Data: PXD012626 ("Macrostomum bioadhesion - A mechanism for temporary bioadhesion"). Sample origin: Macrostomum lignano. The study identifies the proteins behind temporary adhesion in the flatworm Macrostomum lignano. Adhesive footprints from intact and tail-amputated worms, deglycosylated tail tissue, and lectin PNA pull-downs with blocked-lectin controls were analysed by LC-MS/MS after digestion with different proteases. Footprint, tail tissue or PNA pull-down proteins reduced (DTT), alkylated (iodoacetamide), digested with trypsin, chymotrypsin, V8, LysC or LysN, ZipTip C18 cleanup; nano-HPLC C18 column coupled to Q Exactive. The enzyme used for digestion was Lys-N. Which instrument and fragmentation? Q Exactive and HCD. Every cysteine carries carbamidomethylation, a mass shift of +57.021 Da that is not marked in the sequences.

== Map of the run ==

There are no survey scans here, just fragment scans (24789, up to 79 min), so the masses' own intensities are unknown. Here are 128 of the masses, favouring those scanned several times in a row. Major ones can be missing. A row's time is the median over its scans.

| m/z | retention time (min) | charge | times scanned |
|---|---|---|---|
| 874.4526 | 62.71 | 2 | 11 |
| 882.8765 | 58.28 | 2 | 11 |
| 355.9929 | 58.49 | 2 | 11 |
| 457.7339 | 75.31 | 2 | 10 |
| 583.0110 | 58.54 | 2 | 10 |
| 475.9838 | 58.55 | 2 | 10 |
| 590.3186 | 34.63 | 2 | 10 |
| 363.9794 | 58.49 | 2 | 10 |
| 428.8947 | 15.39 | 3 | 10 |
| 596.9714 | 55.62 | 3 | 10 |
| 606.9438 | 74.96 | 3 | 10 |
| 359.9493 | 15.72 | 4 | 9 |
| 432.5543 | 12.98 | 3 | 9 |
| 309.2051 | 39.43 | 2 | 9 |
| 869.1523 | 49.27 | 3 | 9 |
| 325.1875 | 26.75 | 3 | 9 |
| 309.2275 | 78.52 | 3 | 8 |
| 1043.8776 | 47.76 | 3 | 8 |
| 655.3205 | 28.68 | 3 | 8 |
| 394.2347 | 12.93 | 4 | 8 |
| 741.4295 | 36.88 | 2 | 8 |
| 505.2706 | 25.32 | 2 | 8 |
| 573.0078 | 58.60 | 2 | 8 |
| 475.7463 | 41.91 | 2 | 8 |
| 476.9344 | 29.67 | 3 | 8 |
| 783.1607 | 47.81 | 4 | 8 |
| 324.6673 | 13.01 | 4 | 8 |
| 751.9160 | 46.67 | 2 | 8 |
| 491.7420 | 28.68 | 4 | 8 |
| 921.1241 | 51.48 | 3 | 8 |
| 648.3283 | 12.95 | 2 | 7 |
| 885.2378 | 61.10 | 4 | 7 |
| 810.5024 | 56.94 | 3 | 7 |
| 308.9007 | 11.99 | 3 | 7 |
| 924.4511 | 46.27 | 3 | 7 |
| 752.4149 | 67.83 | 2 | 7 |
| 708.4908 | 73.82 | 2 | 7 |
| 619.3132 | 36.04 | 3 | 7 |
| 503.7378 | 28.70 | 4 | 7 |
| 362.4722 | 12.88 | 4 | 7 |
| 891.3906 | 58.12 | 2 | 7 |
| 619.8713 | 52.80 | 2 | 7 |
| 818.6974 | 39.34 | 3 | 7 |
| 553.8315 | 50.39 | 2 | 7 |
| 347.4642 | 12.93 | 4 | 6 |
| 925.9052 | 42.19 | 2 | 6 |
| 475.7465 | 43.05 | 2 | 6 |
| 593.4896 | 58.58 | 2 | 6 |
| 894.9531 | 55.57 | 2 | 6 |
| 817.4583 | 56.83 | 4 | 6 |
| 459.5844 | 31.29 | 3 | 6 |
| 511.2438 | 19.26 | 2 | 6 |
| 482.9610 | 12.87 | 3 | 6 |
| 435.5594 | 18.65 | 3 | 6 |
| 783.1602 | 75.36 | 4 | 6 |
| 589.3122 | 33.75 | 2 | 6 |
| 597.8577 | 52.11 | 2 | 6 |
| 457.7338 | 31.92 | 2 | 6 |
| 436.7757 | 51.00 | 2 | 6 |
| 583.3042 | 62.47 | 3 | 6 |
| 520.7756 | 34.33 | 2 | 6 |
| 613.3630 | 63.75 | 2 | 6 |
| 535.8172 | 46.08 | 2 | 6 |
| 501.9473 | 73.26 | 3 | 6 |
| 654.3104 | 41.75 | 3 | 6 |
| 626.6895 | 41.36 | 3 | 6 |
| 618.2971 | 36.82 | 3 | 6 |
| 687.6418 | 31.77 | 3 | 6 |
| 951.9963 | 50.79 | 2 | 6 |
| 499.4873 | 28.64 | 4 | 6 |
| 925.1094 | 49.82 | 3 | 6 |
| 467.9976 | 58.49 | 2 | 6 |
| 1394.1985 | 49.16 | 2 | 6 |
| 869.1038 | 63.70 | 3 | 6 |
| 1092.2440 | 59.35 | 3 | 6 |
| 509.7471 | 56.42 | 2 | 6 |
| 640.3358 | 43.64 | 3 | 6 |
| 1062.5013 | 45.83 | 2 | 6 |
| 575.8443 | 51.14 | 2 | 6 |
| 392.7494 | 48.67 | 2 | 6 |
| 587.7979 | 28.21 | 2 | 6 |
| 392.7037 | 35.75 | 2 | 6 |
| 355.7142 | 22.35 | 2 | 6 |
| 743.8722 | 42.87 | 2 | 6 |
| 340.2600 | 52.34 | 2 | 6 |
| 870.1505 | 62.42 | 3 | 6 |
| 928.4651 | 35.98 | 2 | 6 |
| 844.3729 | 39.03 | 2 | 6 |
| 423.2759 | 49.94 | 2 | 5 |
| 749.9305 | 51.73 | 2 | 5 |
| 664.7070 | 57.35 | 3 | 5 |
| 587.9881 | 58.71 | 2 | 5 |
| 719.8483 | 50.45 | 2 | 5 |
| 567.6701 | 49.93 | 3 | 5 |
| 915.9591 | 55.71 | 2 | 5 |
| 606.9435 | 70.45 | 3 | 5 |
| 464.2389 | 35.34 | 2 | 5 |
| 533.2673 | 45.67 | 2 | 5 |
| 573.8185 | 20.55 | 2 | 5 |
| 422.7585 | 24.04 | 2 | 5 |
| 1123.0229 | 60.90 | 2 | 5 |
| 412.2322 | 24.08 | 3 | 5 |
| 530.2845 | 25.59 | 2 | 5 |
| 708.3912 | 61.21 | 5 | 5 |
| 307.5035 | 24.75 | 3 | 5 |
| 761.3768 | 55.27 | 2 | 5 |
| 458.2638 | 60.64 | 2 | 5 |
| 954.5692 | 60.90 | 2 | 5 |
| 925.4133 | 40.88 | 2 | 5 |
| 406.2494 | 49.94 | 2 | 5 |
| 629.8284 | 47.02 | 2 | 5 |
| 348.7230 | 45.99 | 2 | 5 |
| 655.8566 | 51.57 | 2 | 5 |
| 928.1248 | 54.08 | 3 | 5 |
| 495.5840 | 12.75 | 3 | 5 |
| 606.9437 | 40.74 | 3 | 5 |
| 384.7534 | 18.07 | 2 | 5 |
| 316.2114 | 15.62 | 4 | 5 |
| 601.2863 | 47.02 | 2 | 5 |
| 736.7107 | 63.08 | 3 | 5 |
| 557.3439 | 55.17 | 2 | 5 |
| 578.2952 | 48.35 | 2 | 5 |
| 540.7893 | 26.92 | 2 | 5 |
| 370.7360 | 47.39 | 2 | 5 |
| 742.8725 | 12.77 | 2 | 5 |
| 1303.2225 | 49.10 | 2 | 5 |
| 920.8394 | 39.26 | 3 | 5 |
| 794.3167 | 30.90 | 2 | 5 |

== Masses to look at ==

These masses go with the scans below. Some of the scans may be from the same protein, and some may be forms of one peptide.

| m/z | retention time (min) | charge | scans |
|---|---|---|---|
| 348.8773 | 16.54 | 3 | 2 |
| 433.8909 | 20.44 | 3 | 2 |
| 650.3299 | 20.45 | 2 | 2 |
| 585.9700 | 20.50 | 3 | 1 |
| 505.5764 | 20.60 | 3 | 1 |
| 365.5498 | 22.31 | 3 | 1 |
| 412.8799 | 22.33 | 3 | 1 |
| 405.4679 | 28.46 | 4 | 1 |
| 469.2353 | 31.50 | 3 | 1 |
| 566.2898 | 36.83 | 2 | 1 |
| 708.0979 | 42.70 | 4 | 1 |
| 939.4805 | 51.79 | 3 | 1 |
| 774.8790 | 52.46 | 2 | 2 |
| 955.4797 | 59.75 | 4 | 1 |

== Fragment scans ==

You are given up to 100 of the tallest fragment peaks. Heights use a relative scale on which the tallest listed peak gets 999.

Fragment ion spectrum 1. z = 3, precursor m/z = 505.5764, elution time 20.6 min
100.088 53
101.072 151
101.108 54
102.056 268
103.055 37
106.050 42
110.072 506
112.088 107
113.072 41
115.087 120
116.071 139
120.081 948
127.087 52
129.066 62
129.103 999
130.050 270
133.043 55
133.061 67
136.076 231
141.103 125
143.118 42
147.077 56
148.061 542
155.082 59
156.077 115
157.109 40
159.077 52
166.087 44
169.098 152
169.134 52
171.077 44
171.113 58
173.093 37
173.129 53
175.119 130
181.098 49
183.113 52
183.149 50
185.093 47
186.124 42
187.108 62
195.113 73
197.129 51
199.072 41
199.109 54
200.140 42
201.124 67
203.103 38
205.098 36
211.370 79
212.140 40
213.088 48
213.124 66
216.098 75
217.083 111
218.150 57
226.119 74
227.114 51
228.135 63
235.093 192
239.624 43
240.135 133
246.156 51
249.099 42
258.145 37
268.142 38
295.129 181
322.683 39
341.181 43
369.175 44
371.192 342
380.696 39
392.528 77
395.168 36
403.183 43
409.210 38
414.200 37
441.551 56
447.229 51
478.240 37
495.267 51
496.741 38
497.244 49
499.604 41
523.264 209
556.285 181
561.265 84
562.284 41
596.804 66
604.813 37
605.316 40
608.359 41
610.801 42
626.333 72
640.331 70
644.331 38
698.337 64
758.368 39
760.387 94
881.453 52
Peptide matches:
* KEQHPDKEEVFE, probability 99%
Fragment assignments: {"Q immonium": 101.072, "a1": 101.108, "E immonium": 102.056, "H immonium": 110.072, "F immonium": 120.081, "y1-H2O": 130.050, "y1": 148.061, "b3-NH3^2+": 185.093, "b2-H2O": 240.135, "b2": 258.145, "y2": 295.129, "internal PDK": 341.181, "b3-NH3": 369.175, "internal EQH": 395.168, "internal HPDK": 478.240, "a4": 495.267, "b8^2+": 496.741, "b4": 523.264, "b9^2+": 561.265, "b10^2+": 610.801, "internal PDKEEV": 698.337}

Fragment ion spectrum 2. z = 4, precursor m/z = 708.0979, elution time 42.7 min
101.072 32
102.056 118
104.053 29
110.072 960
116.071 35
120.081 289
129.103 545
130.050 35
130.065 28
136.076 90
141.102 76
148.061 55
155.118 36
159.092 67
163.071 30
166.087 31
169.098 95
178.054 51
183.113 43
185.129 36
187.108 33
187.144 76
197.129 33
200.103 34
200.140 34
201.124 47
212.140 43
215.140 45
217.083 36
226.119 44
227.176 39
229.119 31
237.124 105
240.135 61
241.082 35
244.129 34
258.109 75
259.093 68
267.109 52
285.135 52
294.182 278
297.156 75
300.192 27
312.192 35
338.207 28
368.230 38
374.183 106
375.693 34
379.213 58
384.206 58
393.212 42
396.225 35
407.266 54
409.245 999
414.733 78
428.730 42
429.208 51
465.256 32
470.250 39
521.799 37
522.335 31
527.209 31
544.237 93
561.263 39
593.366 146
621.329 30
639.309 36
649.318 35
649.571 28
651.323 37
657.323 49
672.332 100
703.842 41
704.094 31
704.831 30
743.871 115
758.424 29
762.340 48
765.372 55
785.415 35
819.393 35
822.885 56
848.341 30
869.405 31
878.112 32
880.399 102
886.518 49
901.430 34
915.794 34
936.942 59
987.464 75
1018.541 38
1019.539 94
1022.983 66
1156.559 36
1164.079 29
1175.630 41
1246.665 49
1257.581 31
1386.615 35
Peptide matches:
* KANDDKLATLDDNGQRLLSEEEHFA, probability 99%
Fragment assignments: {"Q immonium": 101.072, "E immonium": 102.056, "H immonium": 110.072, "F immonium": 120.081, "b2-NH3": 183.113, "b2": 200.140, "y2": 237.124, "b3-NH3": 297.156, "y3": 374.183, "b7-H2O^2+": 384.206, "b7^2+": 393.212, "b8^2+": 428.730, "b4": 429.208, "b9-H2O^2+": 470.250, "b5-NH3": 527.209, "b5": 544.237, "b6": 672.332, "precursor-NH3^4+": 703.842, "precursor-NH3^4+ M+1": 704.094, "y13^2+": 765.372, "b7": 785.415, "y14^2+": 822.885, "y7": 848.341, "y15^2+": 880.399, "y16^2+": 936.942, "y17^2+": 987.464, "y18^2+": 1022.983, "b21^2+": 1164.079}

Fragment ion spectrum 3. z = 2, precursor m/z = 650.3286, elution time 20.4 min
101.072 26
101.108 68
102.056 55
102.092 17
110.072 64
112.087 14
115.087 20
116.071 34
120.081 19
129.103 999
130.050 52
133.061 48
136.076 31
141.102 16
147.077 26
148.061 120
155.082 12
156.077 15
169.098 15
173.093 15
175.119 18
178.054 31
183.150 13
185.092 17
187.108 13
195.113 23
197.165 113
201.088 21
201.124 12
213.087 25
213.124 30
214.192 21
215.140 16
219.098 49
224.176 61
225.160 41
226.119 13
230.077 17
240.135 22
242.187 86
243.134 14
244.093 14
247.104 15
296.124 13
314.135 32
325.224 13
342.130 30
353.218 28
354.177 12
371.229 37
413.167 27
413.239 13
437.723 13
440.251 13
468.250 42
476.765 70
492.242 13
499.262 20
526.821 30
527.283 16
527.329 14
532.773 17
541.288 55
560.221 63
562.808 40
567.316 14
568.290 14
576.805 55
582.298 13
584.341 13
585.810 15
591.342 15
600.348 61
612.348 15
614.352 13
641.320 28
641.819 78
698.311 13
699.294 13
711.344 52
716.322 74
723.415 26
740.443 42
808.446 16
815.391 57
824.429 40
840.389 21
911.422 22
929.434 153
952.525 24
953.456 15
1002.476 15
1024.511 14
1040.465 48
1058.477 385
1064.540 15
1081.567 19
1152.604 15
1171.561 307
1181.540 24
Peptide matches:
* KLENVRPDEAE, probability 90%
Fragment assignments: {"a1": 101.108, "E immonium": 102.056, "R-NH3 immonium": 112.087, "y1-H2O": 130.050, "y1": 148.061, "internal PD-CO": 185.092, "y2-H2O": 201.088, "internal PD": 213.087, "a2": 214.192, "internal LE-CO": 215.140, "y2": 219.098, "b2-H2O": 224.176, "b2-NH3": 225.160, "b2": 242.187, "internal LE": 243.134, "internal EN": 244.093, "internal PDE": 342.130, "b3-H2O": 353.218, "b3": 371.229, "internal PDEA": 413.167, "b4-NH3": 468.250, "b8^2+": 476.765, "internal ENVR": 499.262, "b9-NH3^2+": 532.773, "b9^2+": 541.288, "y5": 560.221, "b5-NH3": 567.316, "b10-NH3^2+": 568.290, "b10^2+": 576.805, "b5": 584.341, "precursor-H2O^2+": 641.320, "precursor-NH3^2+": 641.819, "y6-H2O": 698.311, "y6-NH3": 699.294, "y6": 716.322, "b6-NH3": 723.415, "b6": 740.443, "y7": 815.391, "y8-H2O": 911.422, "y8": 929.434, "b8": 952.525, "y9-H2O": 1040.465, "y9": 1058.477, "b9-NH3": 1064.540, "b9": 1081.567, "b10": 1152.604, "y10": 1171.561}

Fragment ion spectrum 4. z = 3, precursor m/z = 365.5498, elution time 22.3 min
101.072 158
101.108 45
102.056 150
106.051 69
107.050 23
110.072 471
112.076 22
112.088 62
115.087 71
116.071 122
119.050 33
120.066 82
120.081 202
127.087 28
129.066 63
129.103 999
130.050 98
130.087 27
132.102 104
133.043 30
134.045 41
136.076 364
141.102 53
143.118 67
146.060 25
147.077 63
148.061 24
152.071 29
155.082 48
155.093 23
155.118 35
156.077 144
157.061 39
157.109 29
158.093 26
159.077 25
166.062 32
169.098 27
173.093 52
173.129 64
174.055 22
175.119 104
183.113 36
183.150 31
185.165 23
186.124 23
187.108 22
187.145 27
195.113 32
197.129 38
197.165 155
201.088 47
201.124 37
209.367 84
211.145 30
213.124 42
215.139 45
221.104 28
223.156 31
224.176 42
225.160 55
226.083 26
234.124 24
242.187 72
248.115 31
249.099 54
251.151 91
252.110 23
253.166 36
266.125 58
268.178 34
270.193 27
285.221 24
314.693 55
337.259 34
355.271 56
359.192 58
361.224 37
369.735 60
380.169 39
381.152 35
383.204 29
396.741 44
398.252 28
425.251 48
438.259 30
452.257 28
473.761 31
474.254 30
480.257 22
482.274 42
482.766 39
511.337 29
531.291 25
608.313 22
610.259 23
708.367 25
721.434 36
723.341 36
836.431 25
Peptide matches:
* KLLTQHQNL, probability 80%
* none of these, probability 20%
Fragment assignments: {"Q immonium": 101.072, "a1": 101.108, "H immonium": 110.072, "y1": 132.102, "b2-H2O": 224.176, "b2-NH3": 225.160, "b2": 242.187, "b3-H2O": 337.259, "b3": 355.271, "b6^2+": 361.224, "b7^2+": 425.251, "b8-NH3^2+": 473.761, "b8^2+": 482.274, "b6": 721.434, "y6-NH3": 723.341, "y7-NH3": 836.431}

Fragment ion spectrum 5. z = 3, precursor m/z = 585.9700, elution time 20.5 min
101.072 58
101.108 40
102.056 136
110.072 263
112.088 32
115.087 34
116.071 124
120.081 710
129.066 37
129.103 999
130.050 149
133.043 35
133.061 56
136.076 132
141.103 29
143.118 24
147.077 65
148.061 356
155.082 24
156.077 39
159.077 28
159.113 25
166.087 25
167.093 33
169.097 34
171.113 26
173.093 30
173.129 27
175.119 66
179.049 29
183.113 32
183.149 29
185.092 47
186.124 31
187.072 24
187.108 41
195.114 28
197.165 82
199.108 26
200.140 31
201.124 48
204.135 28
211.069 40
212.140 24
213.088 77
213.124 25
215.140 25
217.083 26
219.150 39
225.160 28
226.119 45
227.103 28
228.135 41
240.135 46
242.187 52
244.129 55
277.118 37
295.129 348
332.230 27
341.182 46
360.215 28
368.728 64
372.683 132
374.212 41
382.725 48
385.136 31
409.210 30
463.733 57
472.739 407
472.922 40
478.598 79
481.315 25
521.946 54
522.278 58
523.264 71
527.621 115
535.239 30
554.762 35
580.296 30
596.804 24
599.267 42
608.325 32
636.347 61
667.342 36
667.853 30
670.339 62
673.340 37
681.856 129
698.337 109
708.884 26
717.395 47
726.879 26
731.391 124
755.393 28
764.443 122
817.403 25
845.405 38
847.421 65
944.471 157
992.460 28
Compared with scan 1, this peptide measures about 241.18 Da heavier. Recurring here: that scan's y1 and y2. Moved by the same mass, divided by the ion's charge: that scan's b4 to 764.443 (b6 here), b9^2+ to 681.856 (b11^2+ here), b10^2+ to 731.391 (b12^2+ here).
Peptide matches:
* KLKEQHPDKEEVFE, probability 90%
Fragment assignments: {"Q immonium": 101.072, "a1": 101.108, "E immonium": 102.056, "H immonium": 110.072, "F immonium": 120.081, "y1-H2O": 130.050, "y1": 148.061, "b2-NH3": 225.160, "b2": 242.187, "y2-H2O": 277.118, "y2": 295.129, "internal PDK": 341.182, "b6-NH3^2+": 374.212, "b6^2+": 382.725, "b4-H2O": 481.315, "internal KEQH": 523.264, "precursor-NH3^3+": 580.296, "internal PDKEE": 599.267, "b10-H2O^2+": 608.325, "b11-NH3^2+": 673.340, "b11^2+": 681.856, "internal PDKEEV": 698.337, "b12^2+": 731.391, "b6": 764.443, "y8": 992.460}

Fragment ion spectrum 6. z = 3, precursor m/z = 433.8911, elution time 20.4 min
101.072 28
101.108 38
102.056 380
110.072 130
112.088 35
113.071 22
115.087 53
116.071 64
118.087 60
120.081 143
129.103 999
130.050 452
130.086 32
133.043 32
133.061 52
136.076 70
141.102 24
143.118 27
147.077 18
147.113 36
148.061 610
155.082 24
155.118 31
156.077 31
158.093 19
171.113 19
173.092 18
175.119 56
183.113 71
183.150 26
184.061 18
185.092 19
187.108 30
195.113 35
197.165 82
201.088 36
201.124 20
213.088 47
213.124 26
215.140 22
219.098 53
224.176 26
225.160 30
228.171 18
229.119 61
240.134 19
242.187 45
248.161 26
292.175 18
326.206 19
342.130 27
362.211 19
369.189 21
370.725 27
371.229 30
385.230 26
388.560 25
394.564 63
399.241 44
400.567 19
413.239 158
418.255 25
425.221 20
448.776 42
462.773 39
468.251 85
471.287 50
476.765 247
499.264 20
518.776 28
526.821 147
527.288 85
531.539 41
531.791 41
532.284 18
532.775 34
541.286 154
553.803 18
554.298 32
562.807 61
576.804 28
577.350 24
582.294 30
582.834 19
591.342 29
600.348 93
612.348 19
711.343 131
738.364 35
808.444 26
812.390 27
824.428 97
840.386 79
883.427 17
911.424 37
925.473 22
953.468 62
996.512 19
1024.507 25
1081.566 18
The same neutral mass as scan 3, in a different charge state and at about the same time. The peaks in common include scan 3's b2, b3, b8^2+, b9, b9^2+, b10^2+, y1 and y2.
Peptide matches:
* KLENVRPDEAE, probability 99%
Fragment assignments: {"a1": 101.108, "E immonium": 102.056, "R-NH3 immonium": 112.088, "y1-H2O": 130.050, "y1": 148.061, "y2-H2O": 201.088, "y2": 219.098, "b2-H2O": 224.176, "b2-NH3": 225.160, "b2": 242.187, "internal PDE": 342.130, "b6-NH3^2+": 362.211, "internal RPD": 369.189, "b6^2+": 370.725, "b3": 371.229, "b4-NH3": 468.251, "b8^2+": 476.765, "internal ENVR": 499.264, "b9-H2O^2+": 532.284, "b9-NH3^2+": 532.775, "b9^2+": 541.286, "b10^2+": 576.804, "y8-H2O": 911.424, "b9": 1081.566}

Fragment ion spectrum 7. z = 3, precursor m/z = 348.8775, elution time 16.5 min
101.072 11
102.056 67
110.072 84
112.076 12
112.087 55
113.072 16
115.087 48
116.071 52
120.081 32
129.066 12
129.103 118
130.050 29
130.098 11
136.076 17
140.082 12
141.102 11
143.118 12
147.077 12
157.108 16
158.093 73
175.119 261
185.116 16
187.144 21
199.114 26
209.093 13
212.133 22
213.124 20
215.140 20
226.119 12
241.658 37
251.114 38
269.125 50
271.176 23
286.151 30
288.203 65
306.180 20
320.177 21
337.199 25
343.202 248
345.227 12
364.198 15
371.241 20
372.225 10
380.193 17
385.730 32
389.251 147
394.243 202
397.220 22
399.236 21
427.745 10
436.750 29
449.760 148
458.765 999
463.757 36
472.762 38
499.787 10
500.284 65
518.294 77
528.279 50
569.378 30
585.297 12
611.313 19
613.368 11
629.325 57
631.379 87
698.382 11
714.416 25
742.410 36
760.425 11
Peptide matches:
* KERLETIR, probability 99%
Fragment assignments: {"E immonium": 102.056, "R-NH3 immonium": 112.087, "y1-H2O": 157.108, "y1-NH3": 158.093, "y1": 175.119, "internal TI-CO": 187.144, "b3-NH3^2+": 199.114, "internal TI": 215.140, "y2-NH3": 271.176, "internal ER": 286.151, "y2": 288.203, "y7^3+": 306.180, "b5-NH3^2+": 320.177, "precursor-NH3^3+": 343.202, "y3-H2O": 371.241, "y3-NH3": 372.225, "y6-NH3^2+": 385.730, "y3": 389.251, "y6^2+": 394.243, "b3-NH3": 397.220, "internal ERL": 399.236, "y7-H2O^2+": 449.760, "y7^2+": 458.765, "y4-H2O": 500.284, "y4": 518.294, "internal ERLE": 528.279, "y5-H2O": 613.368, "y5": 631.379}

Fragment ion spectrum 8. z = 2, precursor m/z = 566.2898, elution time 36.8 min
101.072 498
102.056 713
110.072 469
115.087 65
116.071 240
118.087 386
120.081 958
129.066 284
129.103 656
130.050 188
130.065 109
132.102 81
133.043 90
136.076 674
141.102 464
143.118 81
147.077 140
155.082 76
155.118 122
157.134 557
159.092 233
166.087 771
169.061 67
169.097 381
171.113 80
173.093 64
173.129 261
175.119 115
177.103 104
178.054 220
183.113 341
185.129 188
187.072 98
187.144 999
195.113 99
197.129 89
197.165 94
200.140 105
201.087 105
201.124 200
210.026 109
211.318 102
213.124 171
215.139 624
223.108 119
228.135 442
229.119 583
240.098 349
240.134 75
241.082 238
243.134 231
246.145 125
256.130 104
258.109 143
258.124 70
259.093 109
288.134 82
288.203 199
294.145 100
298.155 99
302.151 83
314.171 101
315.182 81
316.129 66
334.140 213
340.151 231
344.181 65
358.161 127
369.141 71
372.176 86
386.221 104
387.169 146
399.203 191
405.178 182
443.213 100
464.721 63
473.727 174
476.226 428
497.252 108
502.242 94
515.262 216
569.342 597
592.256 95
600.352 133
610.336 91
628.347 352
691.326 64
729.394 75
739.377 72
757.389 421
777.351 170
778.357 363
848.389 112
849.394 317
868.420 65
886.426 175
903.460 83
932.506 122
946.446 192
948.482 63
Peptide matches:
* KWAELEEQV, probability 90%
Fragment assignments: {"Q immonium": 101.072, "E immonium": 102.056, "y1": 118.087, "W immonium": 159.092, "y2-H2O": 228.135, "y2-NH3": 229.119, "y2": 246.145, "b2-NH3": 298.155, "b2": 315.182, "y3-NH3": 358.161, "b3": 386.221, "b4-H2O": 497.252, "b4": 515.262, "a5": 600.352, "b5-H2O": 610.336, "b5": 628.347, "a6": 729.394, "b6-H2O": 739.377, "b6": 757.389, "b7-H2O": 868.420, "b7": 886.426}

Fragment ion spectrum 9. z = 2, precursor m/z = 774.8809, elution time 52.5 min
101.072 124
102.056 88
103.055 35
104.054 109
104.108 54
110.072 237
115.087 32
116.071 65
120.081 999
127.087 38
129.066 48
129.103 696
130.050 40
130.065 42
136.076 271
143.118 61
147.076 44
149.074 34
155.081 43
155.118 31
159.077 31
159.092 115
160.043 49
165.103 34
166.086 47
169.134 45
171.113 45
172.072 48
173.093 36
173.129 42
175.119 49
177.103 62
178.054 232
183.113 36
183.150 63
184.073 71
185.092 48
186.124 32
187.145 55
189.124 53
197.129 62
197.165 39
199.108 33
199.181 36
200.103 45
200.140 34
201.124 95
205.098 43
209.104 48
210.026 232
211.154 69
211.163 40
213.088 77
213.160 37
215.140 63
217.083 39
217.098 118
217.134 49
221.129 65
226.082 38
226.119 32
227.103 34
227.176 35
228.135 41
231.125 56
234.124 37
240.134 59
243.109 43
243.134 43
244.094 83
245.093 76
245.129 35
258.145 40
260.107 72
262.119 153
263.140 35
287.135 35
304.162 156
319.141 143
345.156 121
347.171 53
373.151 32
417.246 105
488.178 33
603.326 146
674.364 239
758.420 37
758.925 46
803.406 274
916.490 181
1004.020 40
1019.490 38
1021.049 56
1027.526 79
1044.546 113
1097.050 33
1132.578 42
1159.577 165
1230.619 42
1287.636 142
Peptide matches:
* FNGADQLEAWIRE, probability 99%
Fragment assignments: {"Q immonium": 101.072, "E immonium": 102.056, "F immonium": 120.081, "y1-H2O": 130.050, "W immonium": 159.092, "a2": 234.124, "internal NGA": 243.109, "internal GAD": 244.094, "b2-NH3": 245.093, "b2": 262.119, "y2-NH3": 287.135, "y2": 304.162, "b3": 319.141, "b4-NH3": 373.151, "y3": 417.246, "b5-NH3": 488.178, "y4": 603.326, "y5": 674.364, "y6": 803.406, "y7": 916.490, "y8-NH3": 1027.526, "y8": 1044.546, "y9": 1159.577, "y10": 1230.619, "y11": 1287.636}

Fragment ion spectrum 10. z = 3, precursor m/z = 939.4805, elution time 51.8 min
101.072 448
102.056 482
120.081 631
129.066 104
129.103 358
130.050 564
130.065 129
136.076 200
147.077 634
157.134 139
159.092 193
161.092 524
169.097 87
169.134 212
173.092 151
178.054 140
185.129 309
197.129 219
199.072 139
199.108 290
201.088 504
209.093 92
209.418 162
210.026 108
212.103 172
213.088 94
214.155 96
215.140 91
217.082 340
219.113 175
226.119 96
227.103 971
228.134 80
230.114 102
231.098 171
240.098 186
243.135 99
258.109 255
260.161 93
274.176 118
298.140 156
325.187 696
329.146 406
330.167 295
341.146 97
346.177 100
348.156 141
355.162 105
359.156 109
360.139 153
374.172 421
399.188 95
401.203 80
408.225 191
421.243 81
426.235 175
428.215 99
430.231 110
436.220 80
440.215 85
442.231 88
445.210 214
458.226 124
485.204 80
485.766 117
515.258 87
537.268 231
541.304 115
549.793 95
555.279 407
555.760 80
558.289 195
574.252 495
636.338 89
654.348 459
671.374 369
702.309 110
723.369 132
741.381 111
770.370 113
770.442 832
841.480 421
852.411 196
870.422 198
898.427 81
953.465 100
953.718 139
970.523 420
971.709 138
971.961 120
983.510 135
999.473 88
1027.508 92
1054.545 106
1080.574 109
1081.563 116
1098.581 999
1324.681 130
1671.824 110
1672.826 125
Peptide matches:
* KTAEQLVAEQPEFAEPVQTEVSELAA at M+2, probability 90%
Fragment assignments: {"Q immonium": 101.072, "E immonium": 102.056, "F immonium": 120.081, "y2": 161.092, "y3": 274.176, "internal AEP": 298.140, "internal PVQ": 325.187, "internal AEQ": 329.146, "internal TEV": 330.167, "internal QTE-H2O": 341.146, "internal EFA": 348.156, "internal EQP": 355.162, "internal QTE": 359.156, "internal PEF": 374.172, "internal SELA": 401.203, "b8^2+": 421.243, "internal PVQT": 426.235, "internal VAEQ": 428.215, "b4": 430.231, "internal AEQL": 442.231, "internal PEFA": 445.210, "internal VQTE": 458.226, "b9^2+": 485.766, "b10^2+": 549.793, "internal PVQTE": 555.279, "b5": 558.289, "internal PEFAE": 574.252, "b6-NH3": 654.348, "b6": 671.374, "b7": 770.442, "b8": 841.480, "b9": 970.523, "b10-H2O": 1080.574, "b10-NH3": 1081.563, "b10": 1098.581, "b12": 1324.681, "b15": 1671.824, "b15 M+1": 1672.826}

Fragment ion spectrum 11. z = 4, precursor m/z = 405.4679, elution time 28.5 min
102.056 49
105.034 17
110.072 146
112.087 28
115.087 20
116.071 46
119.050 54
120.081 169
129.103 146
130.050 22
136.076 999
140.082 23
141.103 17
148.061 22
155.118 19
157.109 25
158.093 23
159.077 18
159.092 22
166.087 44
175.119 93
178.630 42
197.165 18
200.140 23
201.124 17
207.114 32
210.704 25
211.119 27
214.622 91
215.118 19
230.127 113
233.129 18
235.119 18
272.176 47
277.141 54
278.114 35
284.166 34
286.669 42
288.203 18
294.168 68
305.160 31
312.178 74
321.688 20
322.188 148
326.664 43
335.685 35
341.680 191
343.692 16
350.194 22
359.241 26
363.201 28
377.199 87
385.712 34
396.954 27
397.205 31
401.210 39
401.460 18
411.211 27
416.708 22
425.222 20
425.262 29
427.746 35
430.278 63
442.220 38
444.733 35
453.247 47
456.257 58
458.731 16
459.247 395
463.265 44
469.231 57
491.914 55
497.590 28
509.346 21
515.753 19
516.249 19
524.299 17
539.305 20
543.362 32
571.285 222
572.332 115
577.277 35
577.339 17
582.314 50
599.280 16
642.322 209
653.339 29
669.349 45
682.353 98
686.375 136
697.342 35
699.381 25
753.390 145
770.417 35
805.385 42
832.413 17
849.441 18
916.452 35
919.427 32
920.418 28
Peptide matches: unassigned

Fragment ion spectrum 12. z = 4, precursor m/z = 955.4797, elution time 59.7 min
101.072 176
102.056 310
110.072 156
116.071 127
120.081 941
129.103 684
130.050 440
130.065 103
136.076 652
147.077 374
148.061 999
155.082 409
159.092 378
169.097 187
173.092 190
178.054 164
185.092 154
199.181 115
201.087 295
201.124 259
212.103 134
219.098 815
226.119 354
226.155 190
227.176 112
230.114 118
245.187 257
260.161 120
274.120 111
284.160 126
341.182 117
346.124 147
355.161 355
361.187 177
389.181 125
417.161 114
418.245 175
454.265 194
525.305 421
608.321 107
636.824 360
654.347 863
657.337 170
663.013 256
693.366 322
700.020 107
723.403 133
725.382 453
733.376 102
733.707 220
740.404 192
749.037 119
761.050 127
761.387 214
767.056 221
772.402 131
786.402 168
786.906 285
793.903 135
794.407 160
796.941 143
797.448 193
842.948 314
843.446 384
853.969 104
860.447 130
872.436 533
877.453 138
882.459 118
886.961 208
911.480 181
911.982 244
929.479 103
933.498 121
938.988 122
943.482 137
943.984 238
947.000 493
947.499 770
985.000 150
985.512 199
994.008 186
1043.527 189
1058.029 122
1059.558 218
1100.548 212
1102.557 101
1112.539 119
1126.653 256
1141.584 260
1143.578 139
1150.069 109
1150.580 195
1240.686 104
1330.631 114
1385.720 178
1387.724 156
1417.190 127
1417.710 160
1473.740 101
Peptide matches:
* KFLQDLDHFQIWLSNTQ(deam)TTVATEDIPKDLAEAE at M+1, probability 60%
* KFLQDLDHFQIWLSN(deam)TQTTVATEDIPKDLAEAE at M+1, probability 15%
* KFLQDLDHFQIWLSNTQTTVATEDIPKDLAEAE at M+2, probability 15%
Fragment assignments for the first candidate: {"Q immonium": 101.072, "E immonium": 102.056, "H immonium": 110.072, "F immonium": 120.081, "y1-H2O": 130.050, "y1": 148.061, "W immonium": 159.092, "y2-H2O": 201.087, "y2": 219.098, "internal PKD": 341.182, "internal TED": 346.124, "internal ATED": 417.161, "internal DIPK": 454.265, "internal PKDLA": 525.305, "b10^2+": 636.824, "internal PKDLAE": 654.347, "b16^3+": 663.013, "b11^2+": 693.366, "b12^2+": 786.402, "b12^2+ M+1": 786.906, "b13^2+": 842.948, "b13^2+ M+1": 843.446, "b7": 860.447, "y8": 872.436, "b14-H2O^2+": 877.453, "b15^2+": 943.482, "b15^2+ M+1": 943.984, "b16-H2O^2+": 985.000, "y9": 985.512, "b16^2+": 994.008, "y10": 1100.548, "b19-H2O^2+": 1150.580, "y12": 1330.631, "b11": 1385.720, "b24^2+": 1417.190, "b25^2+": 1473.740}

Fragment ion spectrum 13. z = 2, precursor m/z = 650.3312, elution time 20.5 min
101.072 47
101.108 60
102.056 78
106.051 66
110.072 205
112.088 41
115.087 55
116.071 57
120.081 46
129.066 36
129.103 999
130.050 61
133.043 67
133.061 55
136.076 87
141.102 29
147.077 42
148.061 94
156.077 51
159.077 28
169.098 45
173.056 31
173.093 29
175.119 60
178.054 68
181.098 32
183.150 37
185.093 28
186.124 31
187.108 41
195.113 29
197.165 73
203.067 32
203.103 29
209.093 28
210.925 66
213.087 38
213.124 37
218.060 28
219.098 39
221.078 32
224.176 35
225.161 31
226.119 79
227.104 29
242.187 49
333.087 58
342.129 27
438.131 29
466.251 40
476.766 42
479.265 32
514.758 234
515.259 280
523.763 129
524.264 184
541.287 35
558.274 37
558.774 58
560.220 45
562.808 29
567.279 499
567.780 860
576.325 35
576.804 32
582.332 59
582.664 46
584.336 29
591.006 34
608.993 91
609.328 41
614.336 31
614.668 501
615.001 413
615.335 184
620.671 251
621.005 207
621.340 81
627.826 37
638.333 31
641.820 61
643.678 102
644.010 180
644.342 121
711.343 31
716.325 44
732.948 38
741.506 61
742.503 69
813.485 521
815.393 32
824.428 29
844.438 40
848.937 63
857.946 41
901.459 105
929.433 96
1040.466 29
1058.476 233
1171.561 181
The same neutral mass as scan 6, at another charge and at about the same time. The peaks in common include scan 6's b2, b8^2+, b9^2+, b10^2+, y1 and y2.
Peptide matches:
* KLENVRPDEAE, probability 90%
Fragment assignments: {"a1": 101.108, "E immonium": 102.056, "R-NH3 immonium": 112.088, "y1-H2O": 130.050, "y1": 148.061, "y2": 219.098, "b2-H2O": 224.176, "b2-NH3": 225.161, "b2": 242.187, "b8^2+": 476.766, "b9^2+": 541.287, "y5": 560.220, "b10^2+": 576.804, "b5": 584.336, "precursor-NH3^2+": 641.820, "y6": 716.325, "y7": 815.393, "y8": 929.433, "y9-H2O": 1040.466, "y9": 1058.476, "y10": 1171.561}

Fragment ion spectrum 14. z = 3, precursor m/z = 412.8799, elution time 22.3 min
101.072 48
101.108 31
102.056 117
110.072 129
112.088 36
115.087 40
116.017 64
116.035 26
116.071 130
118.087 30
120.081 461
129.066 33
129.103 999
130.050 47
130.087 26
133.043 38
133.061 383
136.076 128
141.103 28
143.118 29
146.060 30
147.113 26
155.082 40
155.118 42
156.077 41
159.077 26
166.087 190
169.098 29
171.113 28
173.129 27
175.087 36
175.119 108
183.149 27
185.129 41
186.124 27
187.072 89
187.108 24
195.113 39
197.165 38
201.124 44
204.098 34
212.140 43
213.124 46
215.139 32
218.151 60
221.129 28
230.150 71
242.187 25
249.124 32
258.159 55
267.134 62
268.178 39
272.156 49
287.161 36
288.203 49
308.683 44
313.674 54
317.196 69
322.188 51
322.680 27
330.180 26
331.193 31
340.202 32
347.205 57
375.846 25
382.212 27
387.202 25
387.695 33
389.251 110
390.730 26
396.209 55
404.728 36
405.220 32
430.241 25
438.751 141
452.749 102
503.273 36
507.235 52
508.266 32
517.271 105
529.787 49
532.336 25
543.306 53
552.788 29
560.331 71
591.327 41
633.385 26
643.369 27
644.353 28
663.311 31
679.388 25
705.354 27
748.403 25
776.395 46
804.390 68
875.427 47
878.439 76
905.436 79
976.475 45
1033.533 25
Peptide matches:
* KTFEREIEAN, probability 99%
Fragment assignments: {"a1": 101.108, "E immonium": 102.056, "R-NH3 immonium": 112.088, "y1-NH3": 116.035, "F immonium": 120.081, "y1": 133.061, "y2-NH3": 187.072, "y2": 204.098, "b2-H2O": 212.140, "b2-NH3": 213.124, "b2": 230.150, "b5-H2O^2+": 322.680, "b6-H2O^2+": 387.202, "b6-NH3^2+": 387.695, "b6^2+": 396.209, "b7^2+": 452.749, "b8-H2O^2+": 508.266, "b8^2+": 517.271, "b9^2+": 552.788, "b5-H2O": 644.353, "b8": 1033.533}

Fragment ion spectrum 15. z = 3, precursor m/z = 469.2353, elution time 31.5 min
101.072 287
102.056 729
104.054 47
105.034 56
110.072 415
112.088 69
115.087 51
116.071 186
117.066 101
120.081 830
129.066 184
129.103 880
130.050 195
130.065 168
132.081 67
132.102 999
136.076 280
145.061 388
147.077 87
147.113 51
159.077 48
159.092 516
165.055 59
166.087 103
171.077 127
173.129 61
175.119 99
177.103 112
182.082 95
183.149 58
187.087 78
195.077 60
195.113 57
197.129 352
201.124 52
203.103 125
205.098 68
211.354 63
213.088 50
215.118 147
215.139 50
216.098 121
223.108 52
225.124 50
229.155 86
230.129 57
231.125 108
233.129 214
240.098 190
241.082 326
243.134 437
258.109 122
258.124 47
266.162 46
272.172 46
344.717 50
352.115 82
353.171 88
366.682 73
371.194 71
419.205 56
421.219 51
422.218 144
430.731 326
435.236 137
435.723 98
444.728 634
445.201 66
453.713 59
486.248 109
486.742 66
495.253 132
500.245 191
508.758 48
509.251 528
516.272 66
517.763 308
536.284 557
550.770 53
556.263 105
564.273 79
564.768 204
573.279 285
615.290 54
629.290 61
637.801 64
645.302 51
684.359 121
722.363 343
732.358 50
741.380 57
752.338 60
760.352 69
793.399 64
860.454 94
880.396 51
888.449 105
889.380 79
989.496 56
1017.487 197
Peptide matches:
* KHRFDGFEQEL, probability 99%
Fragment assignments: {"Q immonium": 101.072, "E immonium": 102.056, "H immonium": 110.072, "R-NH3 immonium": 112.088, "F immonium": 120.081, "y1": 132.102, "y2-H2O": 243.134, "b2": 266.162, "b6^2+": 371.194, "internal RFD": 419.205, "b7-H2O^2+": 435.723, "b7^2+": 444.728, "b8^2+": 509.251, "internal HRFD": 556.263, "b9-H2O^2+": 564.273, "b9-NH3^2+": 564.768, "b9^2+": 573.279, "b10-NH3^2+": 629.290, "b10^2+": 637.801, "b5": 684.359, "b6": 741.380, "a7": 860.454, "b7": 888.449, "a8": 989.496, "b8": 1017.487}

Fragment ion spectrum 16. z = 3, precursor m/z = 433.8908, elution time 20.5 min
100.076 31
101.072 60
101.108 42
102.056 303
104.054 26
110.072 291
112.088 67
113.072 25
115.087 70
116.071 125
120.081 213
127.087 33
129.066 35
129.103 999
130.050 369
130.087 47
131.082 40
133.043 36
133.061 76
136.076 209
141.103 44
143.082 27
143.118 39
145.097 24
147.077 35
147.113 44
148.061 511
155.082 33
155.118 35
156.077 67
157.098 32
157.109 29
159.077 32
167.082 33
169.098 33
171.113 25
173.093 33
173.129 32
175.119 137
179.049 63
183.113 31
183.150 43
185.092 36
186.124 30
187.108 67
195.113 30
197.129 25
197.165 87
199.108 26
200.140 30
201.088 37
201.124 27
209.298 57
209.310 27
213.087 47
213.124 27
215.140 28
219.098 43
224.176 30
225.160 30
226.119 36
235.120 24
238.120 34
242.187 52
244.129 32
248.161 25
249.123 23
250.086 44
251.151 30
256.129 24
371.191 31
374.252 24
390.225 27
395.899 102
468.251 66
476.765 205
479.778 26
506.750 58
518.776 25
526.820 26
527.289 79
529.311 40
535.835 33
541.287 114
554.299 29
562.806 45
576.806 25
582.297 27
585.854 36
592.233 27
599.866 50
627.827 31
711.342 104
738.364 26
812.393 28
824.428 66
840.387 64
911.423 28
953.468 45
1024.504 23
Same precursor as scan 6 and at about the same time. Shared peaks include scan 6's b2, b8^2+, b9^2+, b10^2+, y1 and y2.
Peptide matches:
* KLENVRPDEAE, probability 90%
Fragment assignments: {"a1": 101.108, "E immonium": 102.056, "R-NH3 immonium": 112.088, "y1-H2O": 130.050, "y1": 148.061, "y2-H2O": 201.088, "y2": 219.098, "b2-H2O": 224.176, "b2-NH3": 225.160, "b2": 242.187, "b4-NH3": 468.251, "b8^2+": 476.765, "b9^2+": 541.287, "b10^2+": 576.806, "y8-H2O": 911.423}

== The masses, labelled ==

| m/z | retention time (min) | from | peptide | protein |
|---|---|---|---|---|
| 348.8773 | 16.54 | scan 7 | KERLETIR | Spectrin beta chain (A0A267FG89) |
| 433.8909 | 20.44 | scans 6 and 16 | KLENVRPDEAE | Spectrin beta chain (A0A267FG89) |
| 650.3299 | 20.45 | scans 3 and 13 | KLENVRPDEAE | Spectrin beta chain (A0A267FG89) |
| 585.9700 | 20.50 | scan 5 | KLKEQHPDKEEVFE | Spectrin beta chain (A0A267FG89) |
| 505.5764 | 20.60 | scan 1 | KEQHPDKEEVFE | Spectrin beta chain (A0A267FG89) |
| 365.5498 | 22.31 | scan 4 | KLLTQHQNL (uncertain) | Spectrin beta chain (A0A267FG89), if the peptide is right |
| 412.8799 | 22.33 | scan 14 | KTFEREIEAN | Spectrin beta chain (A0A267FG89) |
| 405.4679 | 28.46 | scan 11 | unlabelled | - |
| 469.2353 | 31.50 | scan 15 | KHRFDGFEQEL | Spectrin beta chain (A0A267FG89) |
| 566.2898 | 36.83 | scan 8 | KWAELEEQV | Spectrin beta chain (A0A267FG89) |
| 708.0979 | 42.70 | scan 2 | KANDDKLATLDDNGQRLLSEEEHFA | Spectrin beta chain (A0A267FG89) |
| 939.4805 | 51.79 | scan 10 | KTAEQLVAEQPEFAEPVQTEVSELAA at M+2 | Spectrin beta chain (A0A267FG89) |
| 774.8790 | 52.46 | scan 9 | FNGADQLEAWIRE | Spectrin beta chain (A0A267FG89) |
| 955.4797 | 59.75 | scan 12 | KFLQDLDHFQIWLSNTQ(deam)TTVATEDIPKDLAEAE at M+1 (uncertain) | Spectrin beta chain (A0A267FG89) |

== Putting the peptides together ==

- Scans 1, 2, 3, 5, 6, 7, 8, 9, 10, 12, 13, 14, 15 and 16: 11 peptides of Spectrin beta chain (BOX15_Mlig013263g1, A0A267FG89). These scans cover residues 859-871, 892-902, 1025-1035, 1070-1102, 1223-1247, 1322-1374 and 1451-1464 of its 2334 residues. Scan 4 may belong here too.